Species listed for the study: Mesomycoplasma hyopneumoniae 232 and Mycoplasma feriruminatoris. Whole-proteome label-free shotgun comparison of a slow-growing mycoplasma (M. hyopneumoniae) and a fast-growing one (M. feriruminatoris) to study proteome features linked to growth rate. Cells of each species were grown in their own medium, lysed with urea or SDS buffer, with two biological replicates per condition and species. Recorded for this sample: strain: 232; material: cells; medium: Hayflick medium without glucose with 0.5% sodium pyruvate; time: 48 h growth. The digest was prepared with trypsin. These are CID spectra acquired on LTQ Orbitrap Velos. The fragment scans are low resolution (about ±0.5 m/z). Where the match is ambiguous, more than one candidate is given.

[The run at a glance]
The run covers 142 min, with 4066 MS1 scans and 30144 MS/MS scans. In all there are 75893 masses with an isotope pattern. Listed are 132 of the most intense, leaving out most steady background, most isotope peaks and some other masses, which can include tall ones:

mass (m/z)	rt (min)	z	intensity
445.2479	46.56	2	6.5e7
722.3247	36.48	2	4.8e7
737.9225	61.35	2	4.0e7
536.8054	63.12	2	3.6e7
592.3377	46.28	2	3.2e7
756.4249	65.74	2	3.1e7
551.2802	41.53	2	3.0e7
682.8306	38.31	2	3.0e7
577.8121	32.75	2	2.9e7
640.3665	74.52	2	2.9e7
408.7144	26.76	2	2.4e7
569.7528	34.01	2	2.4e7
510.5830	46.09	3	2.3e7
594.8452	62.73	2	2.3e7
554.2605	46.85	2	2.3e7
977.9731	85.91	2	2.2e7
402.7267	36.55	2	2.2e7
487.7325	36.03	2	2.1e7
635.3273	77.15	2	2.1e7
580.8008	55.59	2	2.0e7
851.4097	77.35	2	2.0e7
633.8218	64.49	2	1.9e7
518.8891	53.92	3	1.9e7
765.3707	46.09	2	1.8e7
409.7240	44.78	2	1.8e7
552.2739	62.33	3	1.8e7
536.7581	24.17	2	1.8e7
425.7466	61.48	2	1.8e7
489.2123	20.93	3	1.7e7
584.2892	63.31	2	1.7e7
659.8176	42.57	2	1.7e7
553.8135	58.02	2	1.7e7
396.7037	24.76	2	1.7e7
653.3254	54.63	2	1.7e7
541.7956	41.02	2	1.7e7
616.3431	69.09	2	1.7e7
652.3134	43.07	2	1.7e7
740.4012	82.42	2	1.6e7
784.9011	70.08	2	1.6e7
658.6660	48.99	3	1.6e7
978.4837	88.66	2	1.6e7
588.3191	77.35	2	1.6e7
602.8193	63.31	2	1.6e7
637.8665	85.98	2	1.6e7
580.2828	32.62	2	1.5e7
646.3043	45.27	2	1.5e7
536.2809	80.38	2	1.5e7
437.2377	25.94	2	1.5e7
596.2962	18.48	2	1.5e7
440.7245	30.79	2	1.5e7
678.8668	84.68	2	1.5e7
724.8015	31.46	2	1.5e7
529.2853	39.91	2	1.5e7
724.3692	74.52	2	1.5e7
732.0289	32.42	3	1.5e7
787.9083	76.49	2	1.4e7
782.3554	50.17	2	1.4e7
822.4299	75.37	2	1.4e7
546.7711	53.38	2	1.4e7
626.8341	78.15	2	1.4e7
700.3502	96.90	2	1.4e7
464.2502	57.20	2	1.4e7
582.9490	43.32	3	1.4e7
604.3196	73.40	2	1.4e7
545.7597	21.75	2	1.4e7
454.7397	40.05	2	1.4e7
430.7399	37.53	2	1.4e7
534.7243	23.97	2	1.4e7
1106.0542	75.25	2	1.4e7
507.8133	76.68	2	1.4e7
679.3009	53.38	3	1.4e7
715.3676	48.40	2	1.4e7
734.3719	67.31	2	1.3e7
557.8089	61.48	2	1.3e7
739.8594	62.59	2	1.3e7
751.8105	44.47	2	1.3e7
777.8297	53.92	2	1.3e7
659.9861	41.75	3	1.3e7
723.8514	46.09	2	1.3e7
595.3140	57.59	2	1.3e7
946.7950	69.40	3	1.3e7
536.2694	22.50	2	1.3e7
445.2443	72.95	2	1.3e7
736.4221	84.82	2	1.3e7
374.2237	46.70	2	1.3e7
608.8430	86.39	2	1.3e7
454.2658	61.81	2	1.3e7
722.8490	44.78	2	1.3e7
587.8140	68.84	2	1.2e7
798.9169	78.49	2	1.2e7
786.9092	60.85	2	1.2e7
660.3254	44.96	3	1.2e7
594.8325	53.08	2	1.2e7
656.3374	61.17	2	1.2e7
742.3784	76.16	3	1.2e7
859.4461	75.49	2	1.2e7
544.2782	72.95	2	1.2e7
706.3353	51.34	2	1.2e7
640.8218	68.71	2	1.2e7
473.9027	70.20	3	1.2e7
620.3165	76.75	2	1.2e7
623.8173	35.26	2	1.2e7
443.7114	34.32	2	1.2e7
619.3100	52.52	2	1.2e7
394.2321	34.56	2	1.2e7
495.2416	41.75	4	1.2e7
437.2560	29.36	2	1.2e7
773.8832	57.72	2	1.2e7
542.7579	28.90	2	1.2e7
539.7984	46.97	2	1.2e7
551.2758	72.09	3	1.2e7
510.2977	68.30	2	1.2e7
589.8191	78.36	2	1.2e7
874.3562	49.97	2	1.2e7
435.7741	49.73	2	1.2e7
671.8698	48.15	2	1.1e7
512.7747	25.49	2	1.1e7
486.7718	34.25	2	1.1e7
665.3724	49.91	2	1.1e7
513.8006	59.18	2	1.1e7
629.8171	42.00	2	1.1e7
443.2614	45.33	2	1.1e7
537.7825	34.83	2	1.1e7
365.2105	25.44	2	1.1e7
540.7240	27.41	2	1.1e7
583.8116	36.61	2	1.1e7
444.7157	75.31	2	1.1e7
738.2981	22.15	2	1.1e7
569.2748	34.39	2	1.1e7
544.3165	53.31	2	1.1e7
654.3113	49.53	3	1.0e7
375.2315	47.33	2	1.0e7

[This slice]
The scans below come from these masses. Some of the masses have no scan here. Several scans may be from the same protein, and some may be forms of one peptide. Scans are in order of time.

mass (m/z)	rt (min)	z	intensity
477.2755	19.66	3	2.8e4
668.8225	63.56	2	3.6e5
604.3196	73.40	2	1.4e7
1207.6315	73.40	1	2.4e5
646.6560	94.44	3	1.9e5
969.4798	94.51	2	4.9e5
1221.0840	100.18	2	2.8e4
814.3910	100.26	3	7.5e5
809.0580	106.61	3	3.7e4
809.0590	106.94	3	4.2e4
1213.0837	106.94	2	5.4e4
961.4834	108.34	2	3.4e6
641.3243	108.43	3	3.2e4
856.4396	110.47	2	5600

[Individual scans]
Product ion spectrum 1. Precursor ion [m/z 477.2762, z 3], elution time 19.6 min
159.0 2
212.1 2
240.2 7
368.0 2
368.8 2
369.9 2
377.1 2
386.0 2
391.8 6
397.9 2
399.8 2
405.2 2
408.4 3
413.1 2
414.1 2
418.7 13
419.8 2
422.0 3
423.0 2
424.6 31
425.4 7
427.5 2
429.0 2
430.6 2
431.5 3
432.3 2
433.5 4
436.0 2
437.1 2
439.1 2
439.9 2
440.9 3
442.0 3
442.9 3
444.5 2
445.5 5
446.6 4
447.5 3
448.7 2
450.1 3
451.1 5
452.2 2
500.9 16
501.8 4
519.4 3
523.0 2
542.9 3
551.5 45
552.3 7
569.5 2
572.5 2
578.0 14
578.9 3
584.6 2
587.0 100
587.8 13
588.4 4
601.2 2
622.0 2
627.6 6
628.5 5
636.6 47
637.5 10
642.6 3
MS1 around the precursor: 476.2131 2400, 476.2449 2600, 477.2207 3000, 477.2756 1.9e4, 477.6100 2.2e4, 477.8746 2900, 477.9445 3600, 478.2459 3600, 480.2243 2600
First choice: GTVATGKVERGQVK
Probability correct: 50%
Peak labels: [(500.9, "y9 2+"), (551.5, "y10 2+"), (587.0, "y11 2+"), (636.6, "y12 2+"), (424.6, "y12 3+"), (578.0, "y11-H2O 2+"), (418.7, "y12-H2O 3+")]

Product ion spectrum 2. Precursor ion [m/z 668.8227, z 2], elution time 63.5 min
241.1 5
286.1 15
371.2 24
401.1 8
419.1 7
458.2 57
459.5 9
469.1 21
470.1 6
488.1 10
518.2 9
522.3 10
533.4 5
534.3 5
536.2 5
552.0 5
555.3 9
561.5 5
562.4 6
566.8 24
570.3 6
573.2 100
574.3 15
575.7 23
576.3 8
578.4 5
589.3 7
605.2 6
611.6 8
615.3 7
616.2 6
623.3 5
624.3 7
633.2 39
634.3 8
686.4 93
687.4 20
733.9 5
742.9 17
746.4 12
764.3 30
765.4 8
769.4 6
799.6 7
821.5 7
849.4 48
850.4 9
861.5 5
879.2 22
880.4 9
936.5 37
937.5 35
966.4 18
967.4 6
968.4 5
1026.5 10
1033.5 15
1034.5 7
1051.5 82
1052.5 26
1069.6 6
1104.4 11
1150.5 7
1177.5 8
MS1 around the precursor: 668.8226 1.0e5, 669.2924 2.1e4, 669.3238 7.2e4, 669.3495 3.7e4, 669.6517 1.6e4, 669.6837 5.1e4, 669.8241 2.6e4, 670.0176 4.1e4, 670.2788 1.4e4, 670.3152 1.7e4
First choice: DAVDSYIDSPVR
Probability correct: 99%
Peak labels: [(371.2, "y3"), (458.2, "y4"), (573.2, "y5"), (686.4, "y6"), (849.4, "y7"), (936.5, "y8"), (1051.5, "y9"), (1150.5, "y10"), (575.7, "y10 2+"), (611.6, "y11 2+"), (286.1, "b3"), (401.1, "b4"), (488.1, "b5"), (764.3, "b7"), (879.2, "b8"), (966.4, "b9"), (555.3, "y5-H2O"), (1033.5, "y9-H2O"), (566.8, "y10-H2O 2+"), (633.2, "b6-H2O"), (623.3, "a6"), (574.3, "y5 M+1"), (634.3, "b6-H2O M+1"), (687.4, "y6 M+1"), (765.4, "b7 M+1"), (850.4, "y7 M+1"), (880.4, "b8 M+1"), (967.4, "b9 M+1"), (1052.5, "y9 M+1")]

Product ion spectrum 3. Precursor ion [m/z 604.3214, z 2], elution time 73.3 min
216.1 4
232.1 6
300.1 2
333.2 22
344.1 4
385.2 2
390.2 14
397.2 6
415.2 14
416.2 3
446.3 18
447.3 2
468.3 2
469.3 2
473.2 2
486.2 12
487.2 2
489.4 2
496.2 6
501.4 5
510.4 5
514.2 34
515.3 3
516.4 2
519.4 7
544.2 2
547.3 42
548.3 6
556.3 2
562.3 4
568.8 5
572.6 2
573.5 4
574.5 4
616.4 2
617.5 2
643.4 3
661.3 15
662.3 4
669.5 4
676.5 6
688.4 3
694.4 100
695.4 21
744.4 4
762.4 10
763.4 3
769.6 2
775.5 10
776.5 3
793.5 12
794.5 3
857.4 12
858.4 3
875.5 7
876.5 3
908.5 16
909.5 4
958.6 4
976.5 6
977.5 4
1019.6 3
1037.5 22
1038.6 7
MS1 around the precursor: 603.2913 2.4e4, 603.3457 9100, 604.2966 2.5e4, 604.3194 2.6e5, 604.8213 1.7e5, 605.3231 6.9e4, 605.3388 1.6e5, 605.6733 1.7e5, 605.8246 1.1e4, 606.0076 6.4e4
First choice: AVEDVFTITGR
Probability correct: 99%
Peak labels: [(232.1, "y2"), (333.2, "y3"), (446.3, "y4"), (547.3, "y5"), (694.4, "y6"), (793.5, "y7"), (908.5, "y8"), (1037.5, "y9"), (568.8, "y10 2+"), (300.1, "b3"), (415.2, "b4"), (514.2, "b5"), (661.3, "b6"), (762.4, "b7"), (875.5, "b8"), (976.5, "b9"), (775.5, "y7-H2O"), (397.2, "b4-H2O"), (496.2, "b5-H2O"), (643.4, "b6-H2O"), (744.4, "b7-H2O"), (857.4, "b8-H2O"), (958.6, "b9-H2O"), (486.2, "a5"), (416.2, "b4 M+1"), (447.3, "y4 M+1"), (515.3, "b5 M+1"), (548.3, "y5 M+1"), (662.3, "b6 M+1"), (695.4, "y6 M+1"), (763.4, "b7 M+1"), (794.5, "y7 M+1"), (858.4, "b8-H2O M+1"), (876.5, "b8 M+1"), (909.5, "y8 M+1"), (977.5, "b9 M+1"), (1038.6, "y9 M+1")]

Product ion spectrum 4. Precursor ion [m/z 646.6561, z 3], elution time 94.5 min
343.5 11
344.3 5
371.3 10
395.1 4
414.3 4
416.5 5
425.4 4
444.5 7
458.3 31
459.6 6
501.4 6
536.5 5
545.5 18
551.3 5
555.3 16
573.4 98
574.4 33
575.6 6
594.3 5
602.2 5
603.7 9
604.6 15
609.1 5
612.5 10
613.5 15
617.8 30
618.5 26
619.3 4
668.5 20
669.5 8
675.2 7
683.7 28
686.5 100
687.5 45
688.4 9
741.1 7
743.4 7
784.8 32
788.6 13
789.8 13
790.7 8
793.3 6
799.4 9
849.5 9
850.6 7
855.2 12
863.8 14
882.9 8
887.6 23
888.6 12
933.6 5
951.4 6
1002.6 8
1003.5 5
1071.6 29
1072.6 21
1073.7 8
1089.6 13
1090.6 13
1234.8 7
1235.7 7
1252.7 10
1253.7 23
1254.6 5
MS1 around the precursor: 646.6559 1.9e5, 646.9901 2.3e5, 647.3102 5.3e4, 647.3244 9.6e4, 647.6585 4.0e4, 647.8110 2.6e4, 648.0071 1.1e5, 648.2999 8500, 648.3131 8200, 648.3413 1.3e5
Relative to scan 2, this peptide measures about 601.32 Da heavier. Shared peaks include scan 2's y3, y4, y5, y6 and y7. Moved by the same mass: that scan's b3 to 887.6 (b8 here), b4 to 1002.6 (b9 here), b5 to 1089.6 (b10 here).
First choice: VLELM(+15.99)DAVDSYIDSPVR
Probability correct: 99%
Peak labels: [(371.3, "y3"), (458.3, "y4"), (573.4, "y5"), (686.5, "y6"), (849.5, "y7"), (425.4, "y7 2+"), (863.8, "y15 2+"), (788.6, "b7"), (887.6, "b8"), (444.5, "b8 2+"), (1002.6, "b9"), (1089.6, "b10"), (545.5, "b10 2+"), (1252.7, "b11"), (683.7, "b12 2+"), (741.1, "b13 2+"), (784.8, "b14 2+"), (555.3, "y5-H2O"), (668.5, "y6-H2O"), (1071.6, "b10-H2O"), (536.5, "b10-H2O 2+"), (617.8, "b11-H2O 2+"), (574.4, "y5 M+1"), (687.5, "y6 M+1"), (888.6, "b8 M+1"), (1003.5, "b9 M+1"), (1072.6, "b10-H2O M+1")]

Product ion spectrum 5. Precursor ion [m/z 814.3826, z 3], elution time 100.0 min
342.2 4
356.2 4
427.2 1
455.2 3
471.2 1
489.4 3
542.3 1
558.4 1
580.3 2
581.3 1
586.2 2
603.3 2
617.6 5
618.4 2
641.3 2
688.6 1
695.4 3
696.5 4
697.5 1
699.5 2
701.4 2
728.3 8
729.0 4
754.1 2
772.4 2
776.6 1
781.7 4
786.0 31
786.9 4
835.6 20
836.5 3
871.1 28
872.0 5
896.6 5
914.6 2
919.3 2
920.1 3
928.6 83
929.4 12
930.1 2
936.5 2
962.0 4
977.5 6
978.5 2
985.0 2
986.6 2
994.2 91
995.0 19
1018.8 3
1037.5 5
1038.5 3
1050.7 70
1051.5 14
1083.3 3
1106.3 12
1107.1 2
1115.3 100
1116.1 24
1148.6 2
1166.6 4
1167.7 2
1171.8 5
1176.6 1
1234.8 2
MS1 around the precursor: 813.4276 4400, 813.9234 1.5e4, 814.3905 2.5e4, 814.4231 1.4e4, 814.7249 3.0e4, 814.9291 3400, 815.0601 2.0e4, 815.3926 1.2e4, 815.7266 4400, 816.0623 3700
First choice: VLELMDAVDSYIDSPVREM(+15.99)DK
Probability correct: 70%
Other contenders: VLELMDAVDSYIDSP(+15.99)VREMDK (15%)
Peak labels (best match): [(977.5, "y8"), (489.4, "y8 2+"), (728.3, "y12 2+"), (786.0, "y13 2+"), (835.6, "y14 2+"), (871.1, "y15 2+"), (928.6, "y16 2+"), (994.2, "y17 2+"), (1050.7, "y18 2+"), (1115.3, "y19 2+"), (1171.8, "y20 2+"), (342.2, "b3"), (455.2, "b4"), (586.2, "b5"), (701.4, "b6"), (772.4, "b7"), (986.6, "b9"), (1106.3, "y19-H2O 2+ or y19-NH3 2+"), (978.5, "y8 M+1")]

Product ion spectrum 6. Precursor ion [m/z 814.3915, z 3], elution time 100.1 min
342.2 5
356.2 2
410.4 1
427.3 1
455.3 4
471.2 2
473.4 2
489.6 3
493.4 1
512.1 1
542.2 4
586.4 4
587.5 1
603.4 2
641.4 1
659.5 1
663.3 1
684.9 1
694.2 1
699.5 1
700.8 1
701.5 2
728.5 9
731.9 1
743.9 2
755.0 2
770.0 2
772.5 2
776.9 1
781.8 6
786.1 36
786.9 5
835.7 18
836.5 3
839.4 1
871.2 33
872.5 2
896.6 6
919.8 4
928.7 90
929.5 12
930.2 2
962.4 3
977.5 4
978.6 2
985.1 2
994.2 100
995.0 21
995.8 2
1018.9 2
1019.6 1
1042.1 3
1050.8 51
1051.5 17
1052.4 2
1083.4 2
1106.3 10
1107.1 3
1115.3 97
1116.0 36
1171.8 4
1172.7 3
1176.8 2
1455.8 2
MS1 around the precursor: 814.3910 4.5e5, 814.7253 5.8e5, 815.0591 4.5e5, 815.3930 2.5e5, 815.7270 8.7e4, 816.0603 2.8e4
First choice: VLELMDAVDSYIDSPVREM(+15.99)DK
Probability correct: 90%
Other contenders: VLELMDAVDSYIDSP(+15.99)VREMDK (10%)
Peak labels (best match): [(977.5, "y8"), (489.6, "y8 2+"), (728.5, "y12 2+"), (786.1, "y13 2+"), (835.7, "y14 2+"), (871.2, "y15 2+"), (928.7, "y16 2+"), (994.2, "y17 2+"), (1050.8, "y18 2+"), (1115.3, "y19 2+"), (1171.8, "y20 2+"), (342.2, "b3"), (455.3, "b4"), (586.4, "b5"), (772.5, "b7"), (872.5, "y7-H2O"), (1106.3, "y19-H2O 2+ or y19-NH3 2+"), (587.5, "b5 M+1"), (978.6, "y8 M+1")]

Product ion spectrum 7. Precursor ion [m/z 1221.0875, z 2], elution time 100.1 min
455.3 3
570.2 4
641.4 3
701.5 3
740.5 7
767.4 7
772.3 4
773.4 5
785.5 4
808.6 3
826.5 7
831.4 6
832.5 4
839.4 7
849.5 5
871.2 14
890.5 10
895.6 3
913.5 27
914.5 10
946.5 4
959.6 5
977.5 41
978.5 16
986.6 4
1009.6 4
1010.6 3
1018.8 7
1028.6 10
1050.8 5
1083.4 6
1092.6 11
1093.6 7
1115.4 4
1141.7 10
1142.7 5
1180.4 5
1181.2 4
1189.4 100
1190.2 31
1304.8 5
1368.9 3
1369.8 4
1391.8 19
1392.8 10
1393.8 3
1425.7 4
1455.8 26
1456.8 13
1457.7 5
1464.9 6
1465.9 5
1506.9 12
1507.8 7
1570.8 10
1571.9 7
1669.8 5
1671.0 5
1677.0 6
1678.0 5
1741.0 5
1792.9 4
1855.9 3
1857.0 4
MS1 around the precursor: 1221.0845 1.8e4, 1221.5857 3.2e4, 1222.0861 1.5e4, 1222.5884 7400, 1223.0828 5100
Same neutral mass as scan 6, at another charge and at about the same time. Recurring here: that scan's b4, y8, y15 2+ and y18 2+.
First choice: VLELMDAVDSYIDSPVREM(+15.99)DK
Probability correct: 80%
Other contenders: VLELMDAVDSYIDSP(+15.99)VREMDK (20%)
Peak labels (best match): [(890.5, "y7"), (977.5, "y8"), (1092.6, "y9"), (1455.8, "y12"), (1570.8, "y13"), (1669.8, "y14"), (1741.0, "y15"), (871.2, "y15 2+"), (1855.9, "y16"), (1050.8, "y18 2+"), (455.3, "b4"), (701.5, "b6"), (986.6, "b9"), (1464.9, "b13"), (959.6, "y8-H2O"), (978.5, "y8 M+1"), (1093.6, "y9 M+1"), (1456.8, "y12 M+1"), (1465.9, "b13 M+1"), (1571.9, "y13 M+1"), (1671.0, "y14 M+1"), (1857.0, "y16 M+1")]

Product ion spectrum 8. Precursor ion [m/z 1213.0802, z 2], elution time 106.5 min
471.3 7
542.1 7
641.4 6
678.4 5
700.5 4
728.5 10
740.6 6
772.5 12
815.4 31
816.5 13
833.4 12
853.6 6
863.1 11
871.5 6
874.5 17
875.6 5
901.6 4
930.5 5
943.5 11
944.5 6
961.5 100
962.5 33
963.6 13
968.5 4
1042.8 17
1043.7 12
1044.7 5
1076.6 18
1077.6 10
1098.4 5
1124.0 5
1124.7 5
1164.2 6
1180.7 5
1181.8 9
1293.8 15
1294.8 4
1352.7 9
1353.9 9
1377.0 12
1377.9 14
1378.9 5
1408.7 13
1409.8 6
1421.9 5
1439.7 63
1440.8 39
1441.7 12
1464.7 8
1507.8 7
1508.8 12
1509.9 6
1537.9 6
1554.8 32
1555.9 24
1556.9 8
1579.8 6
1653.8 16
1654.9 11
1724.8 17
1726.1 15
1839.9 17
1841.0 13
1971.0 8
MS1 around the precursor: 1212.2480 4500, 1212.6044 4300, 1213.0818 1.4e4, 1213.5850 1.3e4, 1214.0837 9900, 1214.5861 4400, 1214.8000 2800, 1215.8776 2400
Compared with scan 6, this peptide measures about 16.01 Da lighter. The peaks in common include scan 6's b7. Shifted by that mass, divided by the ion's charge: that scan's y8 to 961.5, y15 2+ to 863.1, y18 2+ to 1042.8.
First choice: VLELMDAVDSYIDSPVREMDK
Probability correct: 99%
Peak labels: [(678.4, "y5"), (874.5, "y7"), (961.5, "y8"), (1076.6, "y9"), (1352.7, "y11"), (1439.7, "y12"), (1554.8, "y13"), (1653.8, "y14"), (1724.8, "y15"), (863.1, "y15 2+"), (1839.9, "y16"), (1971.0, "y17"), (1042.8, "y18 2+"), (772.5, "b7"), (871.5, "b8"), (1464.7, "b13"), (943.5, "y8-H2O"), (1537.9, "y13-NH3"), (853.6, "b8-H2O"), (968.5, "b9-H2O"), (875.6, "y7 M+1"), (962.5, "y8 M+1"), (1077.6, "y9 M+1"), (1440.8, "y12 M+1"), (1555.9, "y13 M+1"), (1654.9, "y14 M+1"), (1841.0, "y16 M+1")]

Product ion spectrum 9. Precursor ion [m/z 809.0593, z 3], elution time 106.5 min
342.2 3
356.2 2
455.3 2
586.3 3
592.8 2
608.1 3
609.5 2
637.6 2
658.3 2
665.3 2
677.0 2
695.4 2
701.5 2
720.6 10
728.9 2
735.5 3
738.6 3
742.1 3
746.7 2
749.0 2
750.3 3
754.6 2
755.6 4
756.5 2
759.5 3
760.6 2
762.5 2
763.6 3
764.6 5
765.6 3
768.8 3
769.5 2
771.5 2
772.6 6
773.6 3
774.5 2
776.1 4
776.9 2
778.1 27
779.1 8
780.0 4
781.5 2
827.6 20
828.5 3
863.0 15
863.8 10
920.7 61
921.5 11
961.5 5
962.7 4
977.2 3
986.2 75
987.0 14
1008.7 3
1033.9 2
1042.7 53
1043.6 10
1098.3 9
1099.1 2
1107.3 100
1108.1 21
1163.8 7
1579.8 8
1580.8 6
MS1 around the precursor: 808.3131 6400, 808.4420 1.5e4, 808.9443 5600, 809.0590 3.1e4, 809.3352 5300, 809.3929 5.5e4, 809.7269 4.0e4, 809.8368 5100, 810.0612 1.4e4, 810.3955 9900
Same neutral mass as scan 8, at another charge and at about the same time. Recurring here: that scan's b7, y8, y15 2+ and y18 2+.
First choice: VLELMDAVDSYIDSPVREMDK
Probability correct: 99%
Peak labels: [(961.5, "y8"), (677.0, "y11 2+"), (720.6, "y12 2+"), (778.1, "y13 2+"), (827.6, "y14 2+"), (863.0, "y15 2+"), (920.7, "y16 2+"), (986.2, "y17 2+"), (1042.7, "y18 2+"), (1107.3, "y19 2+"), (738.6, "y19 3+"), (1163.8, "y20 2+"), (342.2, "b3"), (455.3, "b4"), (701.5, "b6"), (772.6, "b7"), (759.5, "y6-H2O"), (1098.3, "y19-H2O 2+"), (754.6, "b7-H2O"), (773.6, "b7 M+1"), (962.7, "y8 M+1")]

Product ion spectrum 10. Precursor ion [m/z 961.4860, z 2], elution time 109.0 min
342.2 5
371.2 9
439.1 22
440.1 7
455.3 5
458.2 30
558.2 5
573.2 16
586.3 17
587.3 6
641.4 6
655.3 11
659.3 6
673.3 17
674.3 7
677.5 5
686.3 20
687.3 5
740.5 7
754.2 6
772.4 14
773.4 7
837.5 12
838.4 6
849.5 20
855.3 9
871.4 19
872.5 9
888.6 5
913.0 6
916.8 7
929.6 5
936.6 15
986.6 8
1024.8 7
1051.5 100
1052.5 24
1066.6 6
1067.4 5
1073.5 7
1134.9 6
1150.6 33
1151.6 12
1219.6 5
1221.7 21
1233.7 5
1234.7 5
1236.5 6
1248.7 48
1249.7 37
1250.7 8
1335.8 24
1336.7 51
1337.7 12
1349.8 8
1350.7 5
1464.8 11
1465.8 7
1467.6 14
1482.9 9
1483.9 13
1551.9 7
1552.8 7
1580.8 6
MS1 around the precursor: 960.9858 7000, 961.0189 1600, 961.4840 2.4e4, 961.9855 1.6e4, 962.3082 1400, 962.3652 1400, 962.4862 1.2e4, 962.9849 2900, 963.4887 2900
Relative to scan 4, this peptide measures about 15.99 Da lighter. The peaks in common include scan 4's y3, y4, y5, y6 and y7. Moved by the same mass, divided by the ion's charge: that scan's b7 to 772.4, b8 to 871.4, b10 to 1073.5, b11 to 1236.5, y15 2+ to 855.3.
First choice: VLELMDAVDSYIDSPVR
Probability correct: 99%
Peak labels: [(371.2, "y3"), (458.2, "y4"), (573.2, "y5"), (686.3, "y6"), (849.5, "y7"), (936.6, "y8"), (1051.5, "y9"), (1150.6, "y10"), (1221.7, "y11"), (1336.7, "y12"), (1467.6, "y13"), (1580.8, "y14"), (855.3, "y15 2+"), (342.2, "b3"), (455.3, "b4"), (586.3, "b5"), (772.4, "b7"), (871.4, "b8"), (1073.5, "b10"), (1236.5, "b11"), (1464.8, "b13"), (754.2, "b7-H2O"), (1219.6, "b11-NH3"), (673.3, "a6"), (587.3, "b5 M+1"), (687.3, "y6 M+1"), (773.4, "b7 M+1"), (872.5, "b8 M+1"), (1052.5, "y9 M+1"), (1151.6, "y10 M+1"), (1337.7, "y12 M+1"), (1465.8, "b13 M+1")]

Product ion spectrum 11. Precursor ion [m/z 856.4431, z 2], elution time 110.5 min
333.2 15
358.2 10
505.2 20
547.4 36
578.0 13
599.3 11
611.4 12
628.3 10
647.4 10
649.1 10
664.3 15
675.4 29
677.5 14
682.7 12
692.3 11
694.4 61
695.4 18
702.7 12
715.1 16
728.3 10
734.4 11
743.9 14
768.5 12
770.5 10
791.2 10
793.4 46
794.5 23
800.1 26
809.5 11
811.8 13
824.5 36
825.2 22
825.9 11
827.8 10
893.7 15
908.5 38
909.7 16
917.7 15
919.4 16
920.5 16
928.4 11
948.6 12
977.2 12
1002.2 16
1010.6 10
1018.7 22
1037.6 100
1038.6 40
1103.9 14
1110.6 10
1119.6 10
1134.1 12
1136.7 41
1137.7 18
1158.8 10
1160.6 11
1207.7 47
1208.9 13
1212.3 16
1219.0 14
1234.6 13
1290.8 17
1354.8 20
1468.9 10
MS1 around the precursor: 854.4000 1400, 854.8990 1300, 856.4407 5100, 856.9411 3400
Compared with scan 3, this peptide measures about 504.24 Da heavier. The peaks in common include that scan's y3, y5, y6, y7, y8 and y9. Moved by the same mass: scan 3's b4 to 919.4 (b8 here), b5 to 1018.7 (b9 here).
First choice: PFLM(+15.99)AVEDVFTITGR
Probability correct: 98%
Peak labels: [(333.2, "y3"), (547.4, "y5"), (694.4, "y6"), (793.4, "y7"), (908.5, "y8"), (1037.6, "y9"), (1136.7, "y10"), (1207.7, "y11"), (1354.8, "y12"), (358.2, "b3"), (505.2, "b4"), (675.4, "b6"), (919.4, "b8"), (1018.7, "b9"), (1119.6, "y10-NH3"), (647.4, "a6"), (695.4, "y6 M+1"), (794.5, "y7 M+1"), (909.7, "y8 M+1"), (1038.6, "y9 M+1"), (1137.7, "y10 M+1"), (1208.9, "y11 M+1")]

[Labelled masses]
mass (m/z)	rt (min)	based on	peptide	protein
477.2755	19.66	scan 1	GTVATGKVERGQVK (uncertain)	tuf, if the peptide is right
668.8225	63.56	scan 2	DAVDSYIDSPVR	tuf
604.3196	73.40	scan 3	AVEDVFTITGR	tuf
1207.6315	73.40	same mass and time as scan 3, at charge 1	AVEDVFTITGR	tuf
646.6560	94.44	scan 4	VLELM(+15.99)DAVDSYIDSPVR	tuf
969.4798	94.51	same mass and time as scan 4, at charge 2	VLELM(+15.99)DAVDSYIDSPVR	tuf
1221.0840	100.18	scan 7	VLELMDAVDSYIDSPVREM(+15.99)DK (site uncertain)	tuf
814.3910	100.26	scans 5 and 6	VLELMDAVDSYIDSPVREM(+15.99)DK (site uncertain)	tuf
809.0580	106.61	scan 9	VLELMDAVDSYIDSPVREMDK	tuf
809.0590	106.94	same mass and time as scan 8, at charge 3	VLELMDAVDSYIDSPVREMDK	tuf
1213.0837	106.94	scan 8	VLELMDAVDSYIDSPVREMDK	tuf
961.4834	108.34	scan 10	VLELMDAVDSYIDSPVR	tuf
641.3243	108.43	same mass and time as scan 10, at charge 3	VLELMDAVDSYIDSPVR	tuf
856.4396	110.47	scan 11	PFLM(+15.99)AVEDVFTITGR	tuf

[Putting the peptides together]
- Scans 2, 3, 4, 5, 6, 7, 8, 9, 10 and 11: 5 peptides of Elongation factor Tu (tuf, Q600B6, Mesomycoplasma hyopneumoniae). These scans cover residues 196-231 of its 402 residues. Scan 1 may belong here too.